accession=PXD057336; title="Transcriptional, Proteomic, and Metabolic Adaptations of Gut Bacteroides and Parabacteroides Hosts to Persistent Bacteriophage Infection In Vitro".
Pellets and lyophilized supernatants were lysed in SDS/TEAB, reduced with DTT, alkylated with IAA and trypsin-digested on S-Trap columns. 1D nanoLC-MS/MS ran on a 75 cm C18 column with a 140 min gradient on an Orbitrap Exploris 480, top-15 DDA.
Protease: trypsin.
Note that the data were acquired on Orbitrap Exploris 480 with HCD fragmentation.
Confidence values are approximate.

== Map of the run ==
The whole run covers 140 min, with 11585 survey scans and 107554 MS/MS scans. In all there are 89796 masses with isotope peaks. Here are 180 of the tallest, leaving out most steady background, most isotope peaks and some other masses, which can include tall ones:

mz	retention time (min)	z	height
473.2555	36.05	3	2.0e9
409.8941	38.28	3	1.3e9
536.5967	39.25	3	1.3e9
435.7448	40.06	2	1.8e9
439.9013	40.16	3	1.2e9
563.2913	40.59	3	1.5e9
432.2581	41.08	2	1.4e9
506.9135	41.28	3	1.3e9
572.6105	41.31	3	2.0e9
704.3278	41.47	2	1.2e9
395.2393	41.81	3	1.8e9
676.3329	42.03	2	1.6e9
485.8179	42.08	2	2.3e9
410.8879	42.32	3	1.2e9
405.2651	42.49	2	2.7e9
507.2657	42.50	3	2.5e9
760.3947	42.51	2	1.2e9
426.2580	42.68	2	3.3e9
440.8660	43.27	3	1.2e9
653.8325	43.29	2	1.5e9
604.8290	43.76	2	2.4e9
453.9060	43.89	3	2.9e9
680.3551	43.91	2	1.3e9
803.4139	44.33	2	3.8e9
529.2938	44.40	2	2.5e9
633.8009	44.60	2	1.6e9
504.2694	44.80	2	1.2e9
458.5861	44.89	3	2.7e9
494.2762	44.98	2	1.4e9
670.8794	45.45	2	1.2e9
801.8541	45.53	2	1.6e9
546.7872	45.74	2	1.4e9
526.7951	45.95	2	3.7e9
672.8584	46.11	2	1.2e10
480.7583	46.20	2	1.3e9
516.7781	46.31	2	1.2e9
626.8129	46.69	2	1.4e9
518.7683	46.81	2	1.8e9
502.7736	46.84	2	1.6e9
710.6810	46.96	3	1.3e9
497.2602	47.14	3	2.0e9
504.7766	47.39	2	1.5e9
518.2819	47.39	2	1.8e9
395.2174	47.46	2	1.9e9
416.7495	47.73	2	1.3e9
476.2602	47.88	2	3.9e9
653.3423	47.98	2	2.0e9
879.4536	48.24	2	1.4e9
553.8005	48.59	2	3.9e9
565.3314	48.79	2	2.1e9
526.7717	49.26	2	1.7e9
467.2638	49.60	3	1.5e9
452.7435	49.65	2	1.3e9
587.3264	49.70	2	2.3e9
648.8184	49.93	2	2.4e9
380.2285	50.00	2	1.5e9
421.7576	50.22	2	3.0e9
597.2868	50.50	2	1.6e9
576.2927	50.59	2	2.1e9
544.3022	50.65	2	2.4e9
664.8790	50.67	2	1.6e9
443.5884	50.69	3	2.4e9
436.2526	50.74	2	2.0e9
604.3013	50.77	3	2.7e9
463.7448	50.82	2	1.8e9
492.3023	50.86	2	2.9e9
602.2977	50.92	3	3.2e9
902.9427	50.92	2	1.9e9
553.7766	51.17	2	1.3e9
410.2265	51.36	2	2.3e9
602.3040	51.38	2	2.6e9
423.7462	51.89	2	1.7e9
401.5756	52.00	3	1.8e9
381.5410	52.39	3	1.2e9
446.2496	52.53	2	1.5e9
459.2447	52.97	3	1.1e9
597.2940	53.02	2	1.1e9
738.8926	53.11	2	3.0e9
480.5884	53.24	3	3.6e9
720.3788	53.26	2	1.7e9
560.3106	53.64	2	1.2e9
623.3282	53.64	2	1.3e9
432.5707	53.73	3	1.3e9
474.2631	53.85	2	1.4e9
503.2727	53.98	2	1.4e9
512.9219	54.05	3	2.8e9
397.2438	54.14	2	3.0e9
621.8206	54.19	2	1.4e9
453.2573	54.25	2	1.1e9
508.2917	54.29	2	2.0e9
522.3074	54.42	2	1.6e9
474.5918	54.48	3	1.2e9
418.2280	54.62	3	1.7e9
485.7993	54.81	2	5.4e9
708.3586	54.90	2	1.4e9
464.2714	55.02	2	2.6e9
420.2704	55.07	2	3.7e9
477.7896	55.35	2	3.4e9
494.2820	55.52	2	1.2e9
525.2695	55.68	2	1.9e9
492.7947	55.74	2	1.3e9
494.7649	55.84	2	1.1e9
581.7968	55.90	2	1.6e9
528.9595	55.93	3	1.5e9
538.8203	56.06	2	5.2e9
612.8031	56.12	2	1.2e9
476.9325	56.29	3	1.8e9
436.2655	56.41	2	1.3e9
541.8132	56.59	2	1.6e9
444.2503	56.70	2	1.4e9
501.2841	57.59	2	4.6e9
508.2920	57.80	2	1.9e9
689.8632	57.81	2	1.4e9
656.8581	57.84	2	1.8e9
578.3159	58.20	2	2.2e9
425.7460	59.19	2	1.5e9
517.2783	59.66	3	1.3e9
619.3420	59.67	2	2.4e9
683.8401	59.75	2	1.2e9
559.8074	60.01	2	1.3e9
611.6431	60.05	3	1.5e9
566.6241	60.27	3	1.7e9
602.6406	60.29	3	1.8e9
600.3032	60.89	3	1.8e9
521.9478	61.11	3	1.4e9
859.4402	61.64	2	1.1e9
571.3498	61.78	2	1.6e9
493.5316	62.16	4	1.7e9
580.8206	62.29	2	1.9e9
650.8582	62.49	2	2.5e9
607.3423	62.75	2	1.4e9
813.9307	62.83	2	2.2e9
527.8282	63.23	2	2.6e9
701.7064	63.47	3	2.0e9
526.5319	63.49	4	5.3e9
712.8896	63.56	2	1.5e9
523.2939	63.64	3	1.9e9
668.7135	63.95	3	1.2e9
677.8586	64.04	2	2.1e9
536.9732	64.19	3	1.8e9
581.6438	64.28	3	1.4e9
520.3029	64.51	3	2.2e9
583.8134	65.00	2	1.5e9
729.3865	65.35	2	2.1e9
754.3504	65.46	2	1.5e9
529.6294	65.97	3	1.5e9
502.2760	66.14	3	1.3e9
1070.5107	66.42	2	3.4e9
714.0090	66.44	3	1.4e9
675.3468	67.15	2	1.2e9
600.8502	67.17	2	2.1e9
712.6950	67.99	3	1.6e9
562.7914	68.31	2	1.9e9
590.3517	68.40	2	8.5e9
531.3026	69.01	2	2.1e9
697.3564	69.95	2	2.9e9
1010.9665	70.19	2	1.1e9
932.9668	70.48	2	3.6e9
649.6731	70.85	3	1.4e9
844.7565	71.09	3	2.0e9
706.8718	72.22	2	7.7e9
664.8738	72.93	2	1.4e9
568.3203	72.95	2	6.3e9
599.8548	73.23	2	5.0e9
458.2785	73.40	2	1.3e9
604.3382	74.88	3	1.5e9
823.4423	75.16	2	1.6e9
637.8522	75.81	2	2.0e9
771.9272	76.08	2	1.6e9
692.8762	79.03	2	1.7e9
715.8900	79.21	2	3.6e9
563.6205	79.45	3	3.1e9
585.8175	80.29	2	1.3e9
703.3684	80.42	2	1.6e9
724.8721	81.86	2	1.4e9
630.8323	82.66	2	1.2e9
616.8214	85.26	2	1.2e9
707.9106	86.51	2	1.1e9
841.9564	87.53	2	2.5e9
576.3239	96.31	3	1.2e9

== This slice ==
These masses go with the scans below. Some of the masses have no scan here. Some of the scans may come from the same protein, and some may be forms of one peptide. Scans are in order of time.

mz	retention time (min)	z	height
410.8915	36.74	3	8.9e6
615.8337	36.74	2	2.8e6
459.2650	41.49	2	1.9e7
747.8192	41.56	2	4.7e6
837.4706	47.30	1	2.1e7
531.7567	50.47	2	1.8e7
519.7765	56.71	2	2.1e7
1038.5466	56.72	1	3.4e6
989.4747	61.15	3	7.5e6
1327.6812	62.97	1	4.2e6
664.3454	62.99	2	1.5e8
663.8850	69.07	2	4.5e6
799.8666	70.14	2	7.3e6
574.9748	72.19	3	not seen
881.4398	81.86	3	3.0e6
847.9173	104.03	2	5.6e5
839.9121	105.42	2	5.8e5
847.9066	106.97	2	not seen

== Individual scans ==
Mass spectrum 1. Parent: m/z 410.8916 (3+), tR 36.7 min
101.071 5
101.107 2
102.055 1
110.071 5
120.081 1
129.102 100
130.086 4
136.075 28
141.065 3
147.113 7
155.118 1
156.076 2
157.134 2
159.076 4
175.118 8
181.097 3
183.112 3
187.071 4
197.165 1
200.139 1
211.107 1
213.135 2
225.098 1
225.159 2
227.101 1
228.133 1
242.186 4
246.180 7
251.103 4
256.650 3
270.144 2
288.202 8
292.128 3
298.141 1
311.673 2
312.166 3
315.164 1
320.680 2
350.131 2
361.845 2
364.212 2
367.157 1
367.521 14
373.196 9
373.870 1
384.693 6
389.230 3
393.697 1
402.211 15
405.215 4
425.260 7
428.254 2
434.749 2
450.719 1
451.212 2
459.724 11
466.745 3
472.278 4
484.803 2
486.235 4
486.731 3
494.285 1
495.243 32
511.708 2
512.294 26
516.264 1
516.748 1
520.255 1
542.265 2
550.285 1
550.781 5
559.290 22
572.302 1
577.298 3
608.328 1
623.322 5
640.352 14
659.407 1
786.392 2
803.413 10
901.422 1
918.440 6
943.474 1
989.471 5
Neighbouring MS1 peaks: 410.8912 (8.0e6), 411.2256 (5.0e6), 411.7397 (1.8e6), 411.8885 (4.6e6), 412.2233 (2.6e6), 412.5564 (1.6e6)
Best candidate: LKADYQSHLR
Chance of being right: 99%
Protein: HDIG domain-containing protein (DWX27_16955, A0A3E4L3J6, Bacteroides intestinalis)
Fragment ions: 101.071 [immonium Q], 101.107 [immonium K], 110.071 [immonium H], 136.075 [immonium Y], 159.076 [AD-CO internal], 175.118 [y1], 187.071 [AD internal], 200.139 [KA internal], 213.135 [y3²⁺], 225.098 [SH internal], 225.159 [b2-NH3], 242.186 [b2], 256.650 [y4²⁺], 288.202 [y2], 292.128 [YQ internal], 311.673 [y5-H2O²⁺], 312.166 [y5-NH3²⁺], 315.164 [KAD internal], 320.680 [y5²⁺], 373.196 [y9³⁺], 393.697 [y6-NH3²⁺], 402.211 [y6²⁺], 405.215 [prec-NH3³⁺], 425.260 [y3], 428.254 [b4], 450.719 [y7-H2O²⁺], 451.212 [y7-NH3²⁺], 459.724 [y7²⁺], 486.235 [y8-H2O²⁺], 486.731 [y8-NH3²⁺], 494.285 [y4-H2O], 495.243 [y8²⁺], 512.294 [y4], 550.285 [y9-H2O²⁺], 550.781 [y9-NH3²⁺], 559.290 [y9²⁺], 623.322 [y5-NH3], 640.352 [y5], 786.392 [y6-NH3], 803.413 [y6], 901.422 [y7-NH3], 918.440 [y7], 989.471 [y8]

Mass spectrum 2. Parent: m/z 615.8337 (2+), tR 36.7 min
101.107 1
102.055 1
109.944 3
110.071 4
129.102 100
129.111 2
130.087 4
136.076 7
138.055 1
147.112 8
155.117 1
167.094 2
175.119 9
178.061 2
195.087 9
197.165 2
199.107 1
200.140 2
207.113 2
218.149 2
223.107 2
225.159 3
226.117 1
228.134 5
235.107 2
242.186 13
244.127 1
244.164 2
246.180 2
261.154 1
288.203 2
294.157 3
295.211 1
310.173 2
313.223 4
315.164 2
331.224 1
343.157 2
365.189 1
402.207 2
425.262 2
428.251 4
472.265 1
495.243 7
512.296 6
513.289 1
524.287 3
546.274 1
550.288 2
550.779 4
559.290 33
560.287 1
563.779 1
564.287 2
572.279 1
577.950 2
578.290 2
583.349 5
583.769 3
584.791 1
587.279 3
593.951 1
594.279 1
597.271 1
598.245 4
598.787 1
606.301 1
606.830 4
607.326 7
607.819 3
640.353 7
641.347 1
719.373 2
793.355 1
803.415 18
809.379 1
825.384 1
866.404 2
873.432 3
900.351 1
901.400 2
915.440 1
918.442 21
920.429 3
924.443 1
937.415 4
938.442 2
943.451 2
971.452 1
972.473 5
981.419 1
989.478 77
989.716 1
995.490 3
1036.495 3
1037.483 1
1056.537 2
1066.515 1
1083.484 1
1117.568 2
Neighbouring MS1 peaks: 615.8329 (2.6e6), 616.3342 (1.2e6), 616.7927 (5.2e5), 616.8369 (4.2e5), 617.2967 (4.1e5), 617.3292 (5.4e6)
The same neutral mass as scan 1, at another charge and at about the same time. Shared peaks include that scan's y4, y5, y6, y6²⁺, y7, y8, y8²⁺ and y9²⁺.
Best candidate: LKADYQSHLR
Chance of being right: 99%
Protein: HDIG domain-containing protein (DWX27_16955, A0A3E4L3J6, Bacteroides intestinalis)
Fragment ions: 101.107 [immonium K], 110.071 [immonium H], 136.076 [immonium Y], 175.119 [y1], 200.140 [KA internal], 225.159 [b2-NH3], 242.186 [b2], 288.203 [y2], 295.211 [b3-H2O], 313.223 [b3], 315.164 [KAD internal], 402.207 [y6²⁺], 425.262 [y3], 428.251 [b4], 495.243 [y8²⁺], 512.296 [y4], 550.288 [y9-H2O²⁺], 550.779 [y9-NH3²⁺], 559.290 [y9²⁺], 606.830 [prec-H2O²⁺], 640.353 [y5], 719.373 [b6], 803.415 [y6], 918.442 [y7], 989.478 [y8], 1056.537 [b9], 1117.568 [y9]

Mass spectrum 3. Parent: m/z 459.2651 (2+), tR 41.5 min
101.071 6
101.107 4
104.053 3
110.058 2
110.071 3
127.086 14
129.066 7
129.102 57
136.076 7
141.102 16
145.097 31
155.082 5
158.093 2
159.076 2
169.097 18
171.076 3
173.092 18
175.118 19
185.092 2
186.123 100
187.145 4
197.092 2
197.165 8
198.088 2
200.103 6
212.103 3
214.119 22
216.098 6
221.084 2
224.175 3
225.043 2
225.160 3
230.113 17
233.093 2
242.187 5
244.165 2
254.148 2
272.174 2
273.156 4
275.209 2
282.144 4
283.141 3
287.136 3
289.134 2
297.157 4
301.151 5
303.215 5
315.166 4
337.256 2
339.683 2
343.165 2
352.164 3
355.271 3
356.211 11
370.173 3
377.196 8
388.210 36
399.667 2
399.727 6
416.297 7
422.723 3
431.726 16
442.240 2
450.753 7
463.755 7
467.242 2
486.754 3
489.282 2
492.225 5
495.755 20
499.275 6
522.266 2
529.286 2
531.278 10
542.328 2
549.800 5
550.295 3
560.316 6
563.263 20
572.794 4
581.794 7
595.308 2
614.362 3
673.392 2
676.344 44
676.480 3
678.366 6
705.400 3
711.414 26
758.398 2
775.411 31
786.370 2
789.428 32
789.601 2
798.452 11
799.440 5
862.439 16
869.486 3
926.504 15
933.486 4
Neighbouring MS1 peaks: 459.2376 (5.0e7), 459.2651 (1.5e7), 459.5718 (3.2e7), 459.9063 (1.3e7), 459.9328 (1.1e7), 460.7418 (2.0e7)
Best candidate: KLLMEGAR
Chance of being right: 45%
Protein: TonB-dependent receptor (GAN93_14250, A0A7J5JIT8, Bacteroides thetaiotaomicron), if the peptide is right
Fragment ions: 101.107 [a1], 104.053 [immonium M], 158.093 [y1-NH3], 175.118 [y1], 224.175 [b2-H2O], 225.160 [b2-NH3], 242.187 [b2], 337.256 [b3-H2O], 355.271 [b3], 450.753 [prec-NH3²⁺], 563.263 [y5], 676.344 [y6], 789.428 [y7]
Probably co-isolated: NVTAGASPM[Oxidation]DIKR, charge 3, m/z 459.24; its peaks: 214.119 [b2], 303.215 [y2], 315.166 [b3], 416.297 [y3], 775.411 [y6], 862.439 [y7], 933.486 [y8]

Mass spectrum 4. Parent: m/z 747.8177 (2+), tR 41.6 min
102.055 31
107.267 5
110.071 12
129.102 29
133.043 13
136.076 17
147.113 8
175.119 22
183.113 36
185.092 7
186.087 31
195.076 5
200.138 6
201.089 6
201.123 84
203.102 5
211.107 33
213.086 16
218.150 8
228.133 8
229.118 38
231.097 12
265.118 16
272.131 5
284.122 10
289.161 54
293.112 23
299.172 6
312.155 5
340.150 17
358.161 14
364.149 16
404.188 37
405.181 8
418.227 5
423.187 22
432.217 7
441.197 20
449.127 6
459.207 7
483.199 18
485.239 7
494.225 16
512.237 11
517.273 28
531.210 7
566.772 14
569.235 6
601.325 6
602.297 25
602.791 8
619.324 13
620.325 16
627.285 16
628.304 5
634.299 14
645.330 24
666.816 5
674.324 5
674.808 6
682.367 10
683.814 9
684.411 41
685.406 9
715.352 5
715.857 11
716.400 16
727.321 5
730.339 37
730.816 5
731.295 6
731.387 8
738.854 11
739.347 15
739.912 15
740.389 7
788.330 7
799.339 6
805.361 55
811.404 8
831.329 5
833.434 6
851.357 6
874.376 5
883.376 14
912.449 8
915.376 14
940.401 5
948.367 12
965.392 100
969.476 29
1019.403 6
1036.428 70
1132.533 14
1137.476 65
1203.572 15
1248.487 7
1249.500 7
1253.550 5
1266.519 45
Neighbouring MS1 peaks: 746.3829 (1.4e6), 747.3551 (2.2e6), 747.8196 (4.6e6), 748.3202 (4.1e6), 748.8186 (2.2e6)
Best candidate: EVETAC[Carbamidomethyl]C[Carbamidomethyl]QLDNR
Chance of being right: 99%
Protein: Uncharacterized protein (DW712_16255, A0A139KVR6, Bacteroides intestinalis)
Fragment ions: 102.055 [a1], 133.043 [immonium C(cam)], 175.119 [y1], 201.123 [a2], 203.102 [ET-CO internal], 211.107 [b2-H2O], 213.086 [ET-H2O internal], 229.118 [b2], 231.097 [ET internal], 289.161 [y2], 340.150 [b3-H2O], 358.161 [b3], 404.188 [y3], 441.197 [b4-H2O], 449.127 [C[Carbamidomethyl]C[Carbamidomethyl]Q internal], 459.207 [b4], 483.199 [y7²⁺], 512.237 [b5-H2O], 517.273 [y4], 628.304 [y5-NH3], 645.330 [y5], 788.330 [y6-NH3], 805.361 [y6], 948.367 [y7-NH3], 965.392 [y7], 1019.403 [y8-NH3], 1036.428 [y8], 1137.476 [y9], 1249.500 [y10-NH3], 1266.519 [y10]

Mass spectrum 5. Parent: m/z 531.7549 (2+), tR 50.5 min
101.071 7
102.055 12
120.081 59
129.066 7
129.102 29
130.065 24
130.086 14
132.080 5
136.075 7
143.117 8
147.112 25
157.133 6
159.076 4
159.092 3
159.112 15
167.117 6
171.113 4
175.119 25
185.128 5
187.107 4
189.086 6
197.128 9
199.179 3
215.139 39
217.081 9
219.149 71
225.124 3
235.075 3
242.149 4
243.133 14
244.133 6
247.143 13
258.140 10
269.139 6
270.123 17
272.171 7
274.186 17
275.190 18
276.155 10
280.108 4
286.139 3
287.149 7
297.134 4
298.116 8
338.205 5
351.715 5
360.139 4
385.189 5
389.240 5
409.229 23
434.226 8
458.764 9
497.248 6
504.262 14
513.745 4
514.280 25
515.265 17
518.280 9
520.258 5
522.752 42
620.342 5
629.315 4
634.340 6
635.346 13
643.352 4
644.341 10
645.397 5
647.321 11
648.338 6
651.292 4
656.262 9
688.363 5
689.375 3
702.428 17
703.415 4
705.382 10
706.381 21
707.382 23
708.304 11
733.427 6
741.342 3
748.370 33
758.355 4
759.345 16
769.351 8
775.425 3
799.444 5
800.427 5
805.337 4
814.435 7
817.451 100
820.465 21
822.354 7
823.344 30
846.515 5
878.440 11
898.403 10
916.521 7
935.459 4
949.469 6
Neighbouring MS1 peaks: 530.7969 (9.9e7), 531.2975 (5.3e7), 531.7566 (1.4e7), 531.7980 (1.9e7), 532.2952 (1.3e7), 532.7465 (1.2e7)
Best candidate: QWTEELEK
Chance of being right: 90%
Protein: Alpha/beta hydrolase (DWW10_13765, A0A412Y4K5, Bacteroides intestinalis)
Fragment ions: 101.071 [a1], 102.055 [immonium E], 129.102 [y1-H2O], 130.086 [y1-NH3], 147.112 [y1], 159.092 [immonium W], 276.155 [y2], 287.149 [a2], 297.134 [b2-H2O], 298.116 [b2-NH3], 389.240 [y3], 518.280 [y4], 522.752 [prec-H2O²⁺], 629.315 [y5-H2O], 647.321 [y5], 656.262 [b5-H2O], 748.370 [y6], 769.351 [b6-H2O]
Probably co-isolated: AGLNGM[Oxidation]TMPR, charge 2, m/z 532.25; its peaks: 129.066 [b2], 175.119 [y1], 242.149 [b3], 272.171 [y2], 504.262 [y4], 651.292 [y5], 822.354 [y7]

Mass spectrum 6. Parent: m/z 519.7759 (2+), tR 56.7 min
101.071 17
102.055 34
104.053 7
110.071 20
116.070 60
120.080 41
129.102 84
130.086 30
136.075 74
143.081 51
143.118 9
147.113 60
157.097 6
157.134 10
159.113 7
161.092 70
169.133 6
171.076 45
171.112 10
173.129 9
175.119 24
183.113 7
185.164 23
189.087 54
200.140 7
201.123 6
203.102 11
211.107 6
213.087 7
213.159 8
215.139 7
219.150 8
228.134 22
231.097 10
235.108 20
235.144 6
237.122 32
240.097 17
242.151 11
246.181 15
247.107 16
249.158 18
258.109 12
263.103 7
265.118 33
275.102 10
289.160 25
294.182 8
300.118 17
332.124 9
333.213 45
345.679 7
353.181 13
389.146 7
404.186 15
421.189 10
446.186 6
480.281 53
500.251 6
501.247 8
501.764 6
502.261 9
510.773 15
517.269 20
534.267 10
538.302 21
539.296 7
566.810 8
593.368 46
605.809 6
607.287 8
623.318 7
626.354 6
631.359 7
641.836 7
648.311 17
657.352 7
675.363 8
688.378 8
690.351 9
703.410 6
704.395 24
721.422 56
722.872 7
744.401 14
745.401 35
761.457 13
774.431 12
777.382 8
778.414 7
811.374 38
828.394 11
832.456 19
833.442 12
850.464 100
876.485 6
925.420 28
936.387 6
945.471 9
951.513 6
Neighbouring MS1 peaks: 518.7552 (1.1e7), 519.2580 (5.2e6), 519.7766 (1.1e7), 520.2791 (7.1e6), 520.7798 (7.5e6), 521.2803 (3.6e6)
Best candidate: STEQLFSVK
Chance of being right: 99%
Protein: HDIG domain-containing protein (DWX27_16955, A0A3E4L3J6, Bacteroides intestinalis)
Fragment ions: 101.071 [immonium Q], 102.055 [immonium E], 120.080 [immonium F], 129.102 [y1-H2O], 130.086 [y1-NH3], 147.113 [y1], 161.092 [a2], 171.076 [b2-H2O], 189.087 [b2], 246.181 [y2], 300.118 [b3-H2O], 333.213 [y3], 446.186 [b4], 480.281 [y4], 510.773 [prec-H2O²⁺], 593.368 [y5], 703.410 [y6-H2O], 704.395 [y6-NH3], 721.422 [y6], 832.456 [y7-H2O], 833.442 [y7-NH3], 850.464 [y7], 951.513 [y8]

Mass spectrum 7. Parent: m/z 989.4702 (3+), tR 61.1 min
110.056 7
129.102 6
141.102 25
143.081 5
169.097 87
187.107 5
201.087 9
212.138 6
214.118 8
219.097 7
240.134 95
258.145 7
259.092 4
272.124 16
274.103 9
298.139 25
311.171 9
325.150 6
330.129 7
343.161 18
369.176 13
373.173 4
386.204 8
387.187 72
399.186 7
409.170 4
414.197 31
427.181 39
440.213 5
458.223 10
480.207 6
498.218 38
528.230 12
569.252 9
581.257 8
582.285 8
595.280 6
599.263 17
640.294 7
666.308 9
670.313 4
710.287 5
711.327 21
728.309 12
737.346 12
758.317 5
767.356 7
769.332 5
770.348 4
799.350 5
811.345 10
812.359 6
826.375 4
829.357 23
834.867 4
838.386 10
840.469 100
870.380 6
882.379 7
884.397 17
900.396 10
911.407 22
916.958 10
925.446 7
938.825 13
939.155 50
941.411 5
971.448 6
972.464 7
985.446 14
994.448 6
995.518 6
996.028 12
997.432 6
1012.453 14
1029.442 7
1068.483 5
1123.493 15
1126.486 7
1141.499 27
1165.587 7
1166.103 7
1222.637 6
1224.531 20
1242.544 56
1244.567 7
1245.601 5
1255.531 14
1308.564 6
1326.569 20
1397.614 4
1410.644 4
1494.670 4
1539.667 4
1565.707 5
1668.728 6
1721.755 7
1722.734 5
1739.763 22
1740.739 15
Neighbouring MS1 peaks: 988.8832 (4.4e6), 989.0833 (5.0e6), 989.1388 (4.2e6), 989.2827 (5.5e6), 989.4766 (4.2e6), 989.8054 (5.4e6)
Best candidate: no peptide assigned

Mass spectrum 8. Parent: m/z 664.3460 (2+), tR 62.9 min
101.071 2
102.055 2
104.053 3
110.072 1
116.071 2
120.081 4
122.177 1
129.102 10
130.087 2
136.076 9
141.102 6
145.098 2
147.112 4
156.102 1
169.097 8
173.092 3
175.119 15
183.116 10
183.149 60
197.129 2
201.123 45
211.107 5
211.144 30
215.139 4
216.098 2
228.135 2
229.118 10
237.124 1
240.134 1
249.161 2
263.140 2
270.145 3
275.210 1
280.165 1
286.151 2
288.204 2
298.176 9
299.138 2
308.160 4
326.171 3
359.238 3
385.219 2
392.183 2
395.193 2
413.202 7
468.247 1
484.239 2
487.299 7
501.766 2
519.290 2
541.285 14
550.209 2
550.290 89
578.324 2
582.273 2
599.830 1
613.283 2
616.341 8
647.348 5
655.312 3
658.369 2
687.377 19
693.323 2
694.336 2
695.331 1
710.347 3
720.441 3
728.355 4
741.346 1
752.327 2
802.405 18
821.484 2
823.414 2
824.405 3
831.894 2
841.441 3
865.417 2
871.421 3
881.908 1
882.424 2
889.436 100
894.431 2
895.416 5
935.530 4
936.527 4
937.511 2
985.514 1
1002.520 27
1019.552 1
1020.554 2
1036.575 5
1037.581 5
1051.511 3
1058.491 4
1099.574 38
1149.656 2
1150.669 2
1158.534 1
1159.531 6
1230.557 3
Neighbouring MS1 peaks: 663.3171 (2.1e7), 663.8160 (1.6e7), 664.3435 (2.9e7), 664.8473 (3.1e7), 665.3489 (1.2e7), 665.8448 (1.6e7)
Best candidate: EVPLSDAEQAIR
Chance of being right: 99%
Protein: Alpha/beta hydrolase (DWW10_13765, A0A412Y4K5, Bacteroides intestinalis)
Fragment ions: 101.071 [immonium Q], 102.055 [a1], 175.119 [y1], 183.149 [PL-CO internal], 197.129 [VP internal], 201.123 [a2], 211.107 [b2-H2O], 211.144 [PL internal], 229.118 [b2], 288.204 [y2], 298.176 [a3], 308.160 [b3-H2O], 326.171 [b3], 359.238 [y3], 413.202 [PLSD internal], 484.239 [PLSDA internal], 487.299 [y4], 501.766 [y9²⁺], 541.285 [y10-H2O²⁺], 550.290 [y10²⁺], 599.830 [y11²⁺], 613.283 [PLSDAE internal], 616.341 [y5], 687.377 [y6], 694.336 [b7-H2O], 802.405 [y7], 871.421 [y8-H2O], 889.436 [y8], 1002.520 [y9], 1099.574 [y10]
Probably co-isolated: ELKDQNILTNTGLFQKK, charge 3, m/z 664.04; its peaks: 147.112 [y1], 720.441 [y6], 728.355 [b6], 821.484 [y7], 841.441 [b7], 935.530 [y8], 1036.575 [y9], 1149.656 [y10]

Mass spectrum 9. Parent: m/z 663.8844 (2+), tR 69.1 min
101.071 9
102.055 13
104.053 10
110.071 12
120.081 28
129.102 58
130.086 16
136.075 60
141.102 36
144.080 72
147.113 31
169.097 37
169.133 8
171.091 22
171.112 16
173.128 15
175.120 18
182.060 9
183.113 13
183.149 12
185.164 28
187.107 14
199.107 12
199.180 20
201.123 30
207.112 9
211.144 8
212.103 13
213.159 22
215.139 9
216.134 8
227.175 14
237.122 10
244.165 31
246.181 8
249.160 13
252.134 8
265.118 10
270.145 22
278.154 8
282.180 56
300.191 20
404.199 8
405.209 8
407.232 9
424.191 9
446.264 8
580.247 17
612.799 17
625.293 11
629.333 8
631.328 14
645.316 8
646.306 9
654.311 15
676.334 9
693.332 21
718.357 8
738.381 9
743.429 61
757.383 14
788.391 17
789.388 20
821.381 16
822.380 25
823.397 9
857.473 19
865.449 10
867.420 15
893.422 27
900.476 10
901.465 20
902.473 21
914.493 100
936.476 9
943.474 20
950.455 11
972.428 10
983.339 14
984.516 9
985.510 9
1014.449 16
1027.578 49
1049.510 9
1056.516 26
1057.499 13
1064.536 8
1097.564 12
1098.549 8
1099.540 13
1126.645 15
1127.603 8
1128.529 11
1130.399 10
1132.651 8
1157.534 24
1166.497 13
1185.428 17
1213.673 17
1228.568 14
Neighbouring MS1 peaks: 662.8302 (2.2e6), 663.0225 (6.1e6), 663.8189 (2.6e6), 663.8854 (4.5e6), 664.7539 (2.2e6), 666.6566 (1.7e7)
Best candidate: ISVIGNPSLAEVK
Chance of being right: 98%
Protein: Gliding motility protein SprA N-terminal domain-containing protein (HMPREF2531_00379, A0A139LUA6, Bacteroides intestinalis)
Fragment ions: 102.055 [immonium E], 129.102 [y1-H2O], 130.086 [y1-NH3], 147.113 [y1], 173.128 [a2], 183.113 [b2-H2O], 201.123 [b2], 246.181 [y2], 282.180 [b3-H2O], 300.191 [b3], 446.264 [y4], 743.429 [y7], 857.473 [y8], 914.493 [y9], 1027.578 [y10], 1126.645 [y11], 1213.673 [y12]

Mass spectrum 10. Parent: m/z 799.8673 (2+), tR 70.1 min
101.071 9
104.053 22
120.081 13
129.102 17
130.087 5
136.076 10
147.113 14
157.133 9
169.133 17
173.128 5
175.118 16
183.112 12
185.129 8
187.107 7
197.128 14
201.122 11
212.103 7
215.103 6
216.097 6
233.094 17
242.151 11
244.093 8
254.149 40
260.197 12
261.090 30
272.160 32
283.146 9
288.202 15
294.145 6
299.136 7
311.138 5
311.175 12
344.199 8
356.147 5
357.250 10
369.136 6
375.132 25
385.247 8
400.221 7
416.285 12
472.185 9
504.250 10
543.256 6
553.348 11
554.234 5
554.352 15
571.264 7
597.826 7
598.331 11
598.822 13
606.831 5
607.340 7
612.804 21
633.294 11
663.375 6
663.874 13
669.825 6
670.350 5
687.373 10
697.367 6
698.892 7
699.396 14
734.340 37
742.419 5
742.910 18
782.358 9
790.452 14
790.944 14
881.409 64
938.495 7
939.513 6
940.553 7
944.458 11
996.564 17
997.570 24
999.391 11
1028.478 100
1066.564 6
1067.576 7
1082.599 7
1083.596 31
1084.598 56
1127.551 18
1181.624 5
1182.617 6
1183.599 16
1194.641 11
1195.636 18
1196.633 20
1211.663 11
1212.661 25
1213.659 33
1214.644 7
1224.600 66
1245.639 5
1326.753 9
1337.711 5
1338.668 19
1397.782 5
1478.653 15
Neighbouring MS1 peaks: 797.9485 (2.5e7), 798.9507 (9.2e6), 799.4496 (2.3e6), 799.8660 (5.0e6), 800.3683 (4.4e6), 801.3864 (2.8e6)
Best candidate: MENPVFFTENQSR
Chance of being right: 99%
Protein: HDIG domain-containing protein (DWX27_16955, A0A3E4L3J6, Bacteroides intestinalis)
Fragment ions: 101.071 [immonium Q], 104.053 [immonium M], 120.081 [immonium F], 175.118 [y1], 233.094 [a2], 261.090 [b2], 375.132 [b3], 472.185 [b4], 504.250 [y4], 612.804 [y10²⁺], 633.294 [y5], 669.825 [y11²⁺], 734.340 [y6], 881.409 [y7], 1028.478 [y8], 1127.551 [y9], 1224.600 [y10]

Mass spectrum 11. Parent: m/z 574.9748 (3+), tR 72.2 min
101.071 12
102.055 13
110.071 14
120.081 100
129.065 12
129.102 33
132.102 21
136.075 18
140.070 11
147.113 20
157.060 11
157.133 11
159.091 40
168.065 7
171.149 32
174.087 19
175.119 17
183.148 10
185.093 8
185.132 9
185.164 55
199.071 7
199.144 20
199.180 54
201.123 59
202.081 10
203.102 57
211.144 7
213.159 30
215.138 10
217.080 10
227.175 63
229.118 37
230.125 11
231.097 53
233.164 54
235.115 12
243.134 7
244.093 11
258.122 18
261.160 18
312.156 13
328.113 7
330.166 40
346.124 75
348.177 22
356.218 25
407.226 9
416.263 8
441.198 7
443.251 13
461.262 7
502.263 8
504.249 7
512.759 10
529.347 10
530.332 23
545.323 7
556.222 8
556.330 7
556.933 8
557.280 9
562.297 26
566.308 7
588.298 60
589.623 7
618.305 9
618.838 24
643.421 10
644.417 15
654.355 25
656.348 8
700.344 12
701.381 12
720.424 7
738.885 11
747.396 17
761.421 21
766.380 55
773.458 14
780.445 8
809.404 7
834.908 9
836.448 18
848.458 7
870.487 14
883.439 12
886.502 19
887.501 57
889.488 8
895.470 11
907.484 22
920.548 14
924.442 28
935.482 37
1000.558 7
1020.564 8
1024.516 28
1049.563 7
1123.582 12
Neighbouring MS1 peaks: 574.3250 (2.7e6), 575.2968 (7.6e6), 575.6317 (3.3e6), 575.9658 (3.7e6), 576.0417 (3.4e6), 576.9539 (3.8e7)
Best candidate: NSPLYQIAGDEFIKK
Chance of being right: 90%
Protein: Beta-xylanase (BILFYP9_04759, A0A6N2XG51, Bacteroides intestinalis)
Fragment ions: 101.071 [immonium Q], 102.055 [immonium E], 120.081 [immonium F], 129.102 [y1-H2O], 136.075 [immonium Y], 147.113 [y1], 174.087 [a2], 202.081 [b2], 566.308 [y10-NH3²⁺], 656.348 [y11²⁺], 761.421 [y13²⁺], 836.448 [y7], 907.484 [y8], 1020.564 [y9]
Probably co-isolated: TEWALVEDNHLIQR, charge 3, m/z 575.30; its peaks: 175.119 [y1], 231.097 [b2], 416.263 [y3], 529.347 [y4], 780.445 [y6], 895.470 [y7], 1024.516 [y8], 1123.582 [y9]

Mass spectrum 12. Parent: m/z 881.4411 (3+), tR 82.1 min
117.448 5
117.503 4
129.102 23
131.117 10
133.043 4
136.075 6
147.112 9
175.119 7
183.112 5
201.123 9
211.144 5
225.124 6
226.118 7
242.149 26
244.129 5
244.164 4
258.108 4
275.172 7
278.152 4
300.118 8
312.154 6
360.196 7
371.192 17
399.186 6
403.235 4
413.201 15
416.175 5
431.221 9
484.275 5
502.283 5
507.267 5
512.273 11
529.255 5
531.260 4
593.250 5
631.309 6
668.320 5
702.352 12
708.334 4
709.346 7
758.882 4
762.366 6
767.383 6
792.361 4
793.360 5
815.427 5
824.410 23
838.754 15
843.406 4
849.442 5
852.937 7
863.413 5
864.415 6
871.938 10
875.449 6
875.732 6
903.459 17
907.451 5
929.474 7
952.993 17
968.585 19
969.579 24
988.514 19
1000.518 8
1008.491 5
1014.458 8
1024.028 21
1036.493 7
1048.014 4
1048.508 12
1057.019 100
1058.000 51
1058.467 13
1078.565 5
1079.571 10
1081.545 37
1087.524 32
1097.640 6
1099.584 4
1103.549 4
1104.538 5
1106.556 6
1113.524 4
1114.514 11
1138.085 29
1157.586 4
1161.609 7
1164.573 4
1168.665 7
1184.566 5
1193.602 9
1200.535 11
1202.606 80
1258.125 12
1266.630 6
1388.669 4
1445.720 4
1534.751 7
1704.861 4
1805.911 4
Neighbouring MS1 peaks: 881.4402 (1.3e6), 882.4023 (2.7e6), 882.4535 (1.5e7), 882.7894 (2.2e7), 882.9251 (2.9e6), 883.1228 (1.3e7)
Best candidate: LSETVPGTFQHSMQVANLAAEAANR
Chance of being right: 99%
Protein: HDIG domain-containing protein (DWX27_16955, A0A3E4L3J6, Bacteroides intestinalis)
Fragment ions: 175.119 [y1], 183.112 [b2-H2O], 201.123 [b2], 312.154 [b3-H2O], 360.196 [y3], 413.201 [b4-H2O], 431.221 [b4], 512.273 [b5-H2O], 631.309 [y6], 702.352 [y7], 708.334 [b13²⁺], 767.383 [b8-H2O], 815.427 [y8], 875.449 [prec-H2O³⁺], 929.474 [y9], 1000.518 [y10], 1008.491 [y19²⁺], 1048.014 [y20-H2O²⁺], 1048.508 [y20-NH3²⁺], 1057.019 [y20²⁺], 1099.584 [y11], 1106.556 [b21²⁺], 1266.630 [b12-H2O], 1445.720 [y14]

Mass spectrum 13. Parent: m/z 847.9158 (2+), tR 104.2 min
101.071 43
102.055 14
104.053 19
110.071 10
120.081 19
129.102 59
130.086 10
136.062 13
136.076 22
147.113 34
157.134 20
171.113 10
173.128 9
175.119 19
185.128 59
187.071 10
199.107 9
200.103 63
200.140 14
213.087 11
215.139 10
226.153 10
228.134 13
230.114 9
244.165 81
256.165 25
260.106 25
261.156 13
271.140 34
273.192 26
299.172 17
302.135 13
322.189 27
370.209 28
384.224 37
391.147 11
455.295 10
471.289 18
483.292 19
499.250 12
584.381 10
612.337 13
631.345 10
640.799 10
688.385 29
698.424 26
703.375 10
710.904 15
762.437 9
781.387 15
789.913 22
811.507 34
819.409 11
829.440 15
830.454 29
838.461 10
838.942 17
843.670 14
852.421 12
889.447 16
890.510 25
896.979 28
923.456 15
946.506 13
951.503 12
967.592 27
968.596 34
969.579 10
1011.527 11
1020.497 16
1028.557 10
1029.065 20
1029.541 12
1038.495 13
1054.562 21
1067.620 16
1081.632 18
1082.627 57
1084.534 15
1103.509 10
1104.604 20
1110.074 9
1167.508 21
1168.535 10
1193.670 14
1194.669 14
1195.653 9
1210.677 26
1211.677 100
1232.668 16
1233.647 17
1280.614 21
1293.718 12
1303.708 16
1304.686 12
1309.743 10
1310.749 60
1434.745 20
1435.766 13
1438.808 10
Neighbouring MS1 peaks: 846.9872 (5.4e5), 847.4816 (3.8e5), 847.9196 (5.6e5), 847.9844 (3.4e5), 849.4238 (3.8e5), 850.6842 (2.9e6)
Best candidate: ETAILM[Oxidation]MADAVEAASR
Chance of being right: 85%
Protein: HDIG domain-containing protein (DWX27_16955, A0A3E4L3J6, Bacteroides intestinalis)
Fragment ions: 102.055 [a1], 104.053 [immonium M], 175.119 [y1], 213.087 [b2-H2O], 302.135 [b3], 640.799 [y12²⁺], 703.375 [y7], 889.447 [y9], 1020.497 [y10], 1103.509 [y11-CH4SO], 1167.508 [y11], 1280.614 [y12]
Probably co-isolated: IAAQVENGVLNINLPK, charge 2, m/z 846.98; its peaks: 147.113 [y1], 185.128 [b2], 244.165 [y2], 256.165 [b3], 384.224 [b4], 471.289 [y4], 483.292 [b5], 584.381 [y5], 612.337 [b6], 698.424 [y6], 811.507 [y7], 967.592 [y9], 1081.632 [y10], 1210.677 [y11], 1309.743 [y12]

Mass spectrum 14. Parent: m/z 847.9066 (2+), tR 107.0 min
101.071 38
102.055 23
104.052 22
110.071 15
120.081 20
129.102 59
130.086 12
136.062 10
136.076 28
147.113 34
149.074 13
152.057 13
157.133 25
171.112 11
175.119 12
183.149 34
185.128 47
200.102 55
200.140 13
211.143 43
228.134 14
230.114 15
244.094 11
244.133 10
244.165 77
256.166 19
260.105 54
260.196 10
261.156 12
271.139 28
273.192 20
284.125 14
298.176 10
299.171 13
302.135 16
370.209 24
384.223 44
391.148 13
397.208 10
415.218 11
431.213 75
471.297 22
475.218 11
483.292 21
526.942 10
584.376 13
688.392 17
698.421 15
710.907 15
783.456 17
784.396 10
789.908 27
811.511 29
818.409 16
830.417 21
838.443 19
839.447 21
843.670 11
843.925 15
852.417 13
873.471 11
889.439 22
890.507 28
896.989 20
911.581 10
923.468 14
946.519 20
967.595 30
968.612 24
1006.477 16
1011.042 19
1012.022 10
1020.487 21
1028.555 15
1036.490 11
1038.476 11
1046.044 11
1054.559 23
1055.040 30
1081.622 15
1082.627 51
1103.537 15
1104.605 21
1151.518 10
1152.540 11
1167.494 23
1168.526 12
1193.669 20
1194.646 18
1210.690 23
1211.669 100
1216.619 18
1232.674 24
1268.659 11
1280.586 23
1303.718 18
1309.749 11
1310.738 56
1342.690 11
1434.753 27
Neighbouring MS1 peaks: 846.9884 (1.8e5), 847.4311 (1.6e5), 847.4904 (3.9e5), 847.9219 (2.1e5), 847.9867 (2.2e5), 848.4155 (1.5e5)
The same precursor as scan 13, but 3 min later. The peaks in common include scan 13's b3, y1, y9, y10, y11 and y12.
Best candidate: ETAILM[Oxidation]MADAVEAASR
Chance of being right: 70%
Also possible: ETAILMM[Oxidation]ADAVEAASR (prob. 20%)
Too few site-determining ions to place the modification firmly.
Protein: HDIG domain-containing protein (DWX27_16955, A0A3E4L3J6, Bacteroides intestinalis)
Fragment ions (best match): 102.055 [a1], 104.052 [immonium M], 175.119 [y1], 284.125 [b3-H2O], 302.135 [b3], 397.208 [b4-H2O], 415.218 [b4], 818.409 [y8], 889.439 [y9], 1020.487 [y10], 1167.494 [y11], 1280.586 [y12]
Probably co-isolated: IAAQVENGVLNINLPK, charge 2, m/z 846.99; its peaks: 147.113 [y1], 185.128 [b2], 244.165 [y2], 256.166 [b3], 384.223 [b4], 483.292 [b5], 584.376 [y5], 698.421 [y6], 967.595 [y9], 1309.749 [y12]

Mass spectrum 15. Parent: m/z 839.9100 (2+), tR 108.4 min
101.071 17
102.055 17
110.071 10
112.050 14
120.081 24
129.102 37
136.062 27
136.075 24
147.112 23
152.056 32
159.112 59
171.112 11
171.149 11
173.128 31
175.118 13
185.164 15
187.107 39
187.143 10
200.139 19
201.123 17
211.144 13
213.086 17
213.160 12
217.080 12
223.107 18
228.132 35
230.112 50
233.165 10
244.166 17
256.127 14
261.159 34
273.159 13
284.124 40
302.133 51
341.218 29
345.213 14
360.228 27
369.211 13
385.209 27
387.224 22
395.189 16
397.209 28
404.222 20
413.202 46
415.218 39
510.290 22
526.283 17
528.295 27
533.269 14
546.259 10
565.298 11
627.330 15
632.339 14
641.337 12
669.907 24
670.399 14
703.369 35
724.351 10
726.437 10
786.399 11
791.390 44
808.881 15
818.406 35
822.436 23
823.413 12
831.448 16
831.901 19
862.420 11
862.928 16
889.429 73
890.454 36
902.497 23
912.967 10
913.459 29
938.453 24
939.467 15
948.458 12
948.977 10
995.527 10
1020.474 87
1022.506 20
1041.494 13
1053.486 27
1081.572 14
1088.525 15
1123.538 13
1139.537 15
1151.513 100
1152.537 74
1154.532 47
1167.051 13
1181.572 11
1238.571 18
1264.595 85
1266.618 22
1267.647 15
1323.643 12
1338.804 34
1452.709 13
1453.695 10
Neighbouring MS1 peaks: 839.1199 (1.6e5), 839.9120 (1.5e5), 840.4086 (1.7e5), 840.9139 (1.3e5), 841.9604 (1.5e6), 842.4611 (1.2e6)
Against scan 13, this peptide measures about 16.01 Da lighter. Shared peaks include scan 13's b3, y1, y7, y9 and y10. Shifted by that mass: that scan's y11 to 1151.513, y12 to 1264.595.
Best candidate: ETAILMMADAVEAASR
Chance of being right: 99%
Protein: HDIG domain-containing protein (DWX27_16955, A0A3E4L3J6, Bacteroides intestinalis)
Fragment ions: 102.055 [a1], 175.118 [y1], 213.086 [b2-H2O], 230.112 [AAS internal], 284.124 [b3-H2O], 302.133 [b3], 387.224 [a4], 397.209 [b4-H2O], 404.222 [y4], 415.218 [b4], 510.290 [b5-H2O], 528.295 [b5], 533.269 [y5], 632.339 [y6], 641.337 [b6-H2O], 703.369 [y7], 818.406 [y8], 889.429 [y9], 1020.474 [y10], 1151.513 [y11], 1264.595 [y12]

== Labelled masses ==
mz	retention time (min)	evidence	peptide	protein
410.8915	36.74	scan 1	LKADYQSHLR	HDIG domain-containing protein (A0A3E4L3J6)
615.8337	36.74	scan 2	LKADYQSHLR	HDIG domain-containing protein (A0A3E4L3J6)
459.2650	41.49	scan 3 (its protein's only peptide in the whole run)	KLLMEGAR (only a guess)	TonB-dependent receptor (A0A7J5JIT8), if the peptide is right (rests on one peptide)
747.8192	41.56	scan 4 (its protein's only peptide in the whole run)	EVETAC[Carbamidomethyl]C[Carbamidomethyl]QLDNR	Uncharacterized protein (A0A139KVR6) (rests on one peptide)
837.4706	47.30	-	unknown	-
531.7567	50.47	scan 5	QWTEELEK	Alpha/beta hydrolase (A0A412Y4K5)
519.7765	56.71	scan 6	STEQLFSVK	HDIG domain-containing protein (A0A3E4L3J6)
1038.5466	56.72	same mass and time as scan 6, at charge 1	STEQLFSVK	HDIG domain-containing protein (A0A3E4L3J6)
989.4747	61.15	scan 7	unknown	-
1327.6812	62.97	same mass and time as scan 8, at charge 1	EVPLSDAEQAIR	Alpha/beta hydrolase (A0A412Y4K5)
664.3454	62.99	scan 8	EVPLSDAEQAIR	Alpha/beta hydrolase (A0A412Y4K5)
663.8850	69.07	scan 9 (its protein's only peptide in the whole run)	ISVIGNPSLAEVK	Gliding motility protein SprA N-terminal domain-containing protein (A0A139LUA6) (rests on one peptide)
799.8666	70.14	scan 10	MENPVFFTENQSR	HDIG domain-containing protein (A0A3E4L3J6)
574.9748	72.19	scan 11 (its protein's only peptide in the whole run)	NSPLYQIAGDEFIKK	Beta-xylanase (A0A6N2XG51) (rests on one peptide)
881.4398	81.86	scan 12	LSETVPGTFQHSMQVANLAAEAANR	HDIG domain-containing protein (A0A3E4L3J6)
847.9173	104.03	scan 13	ETAILM[Oxidation]MADAVEAASR	HDIG domain-containing protein (A0A3E4L3J6)
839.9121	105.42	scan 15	ETAILMMADAVEAASR	HDIG domain-containing protein (A0A3E4L3J6)
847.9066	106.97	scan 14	ETAILM[Oxidation]MADAVEAASR (site uncertain)	HDIG domain-containing protein (A0A3E4L3J6)

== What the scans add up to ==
- Scans 1, 2, 6, 10, 12, 13, 14 and 15: 5 peptides of HDIG domain-containing protein (DWX27_16955, A0A3E4L3J6, Bacteroides intestinalis). These scans cover residues 98-107, 160-168, 470-494, 514-526 and 608-623 of its 686 residues.
- Scans 5 and 8: 2 peptides of Alpha/beta hydrolase (DWW10_13765, A0A412Y4K5, Bacteroides intestinalis). These scans cover residues 114-125 and 271-278 of its 290 residues.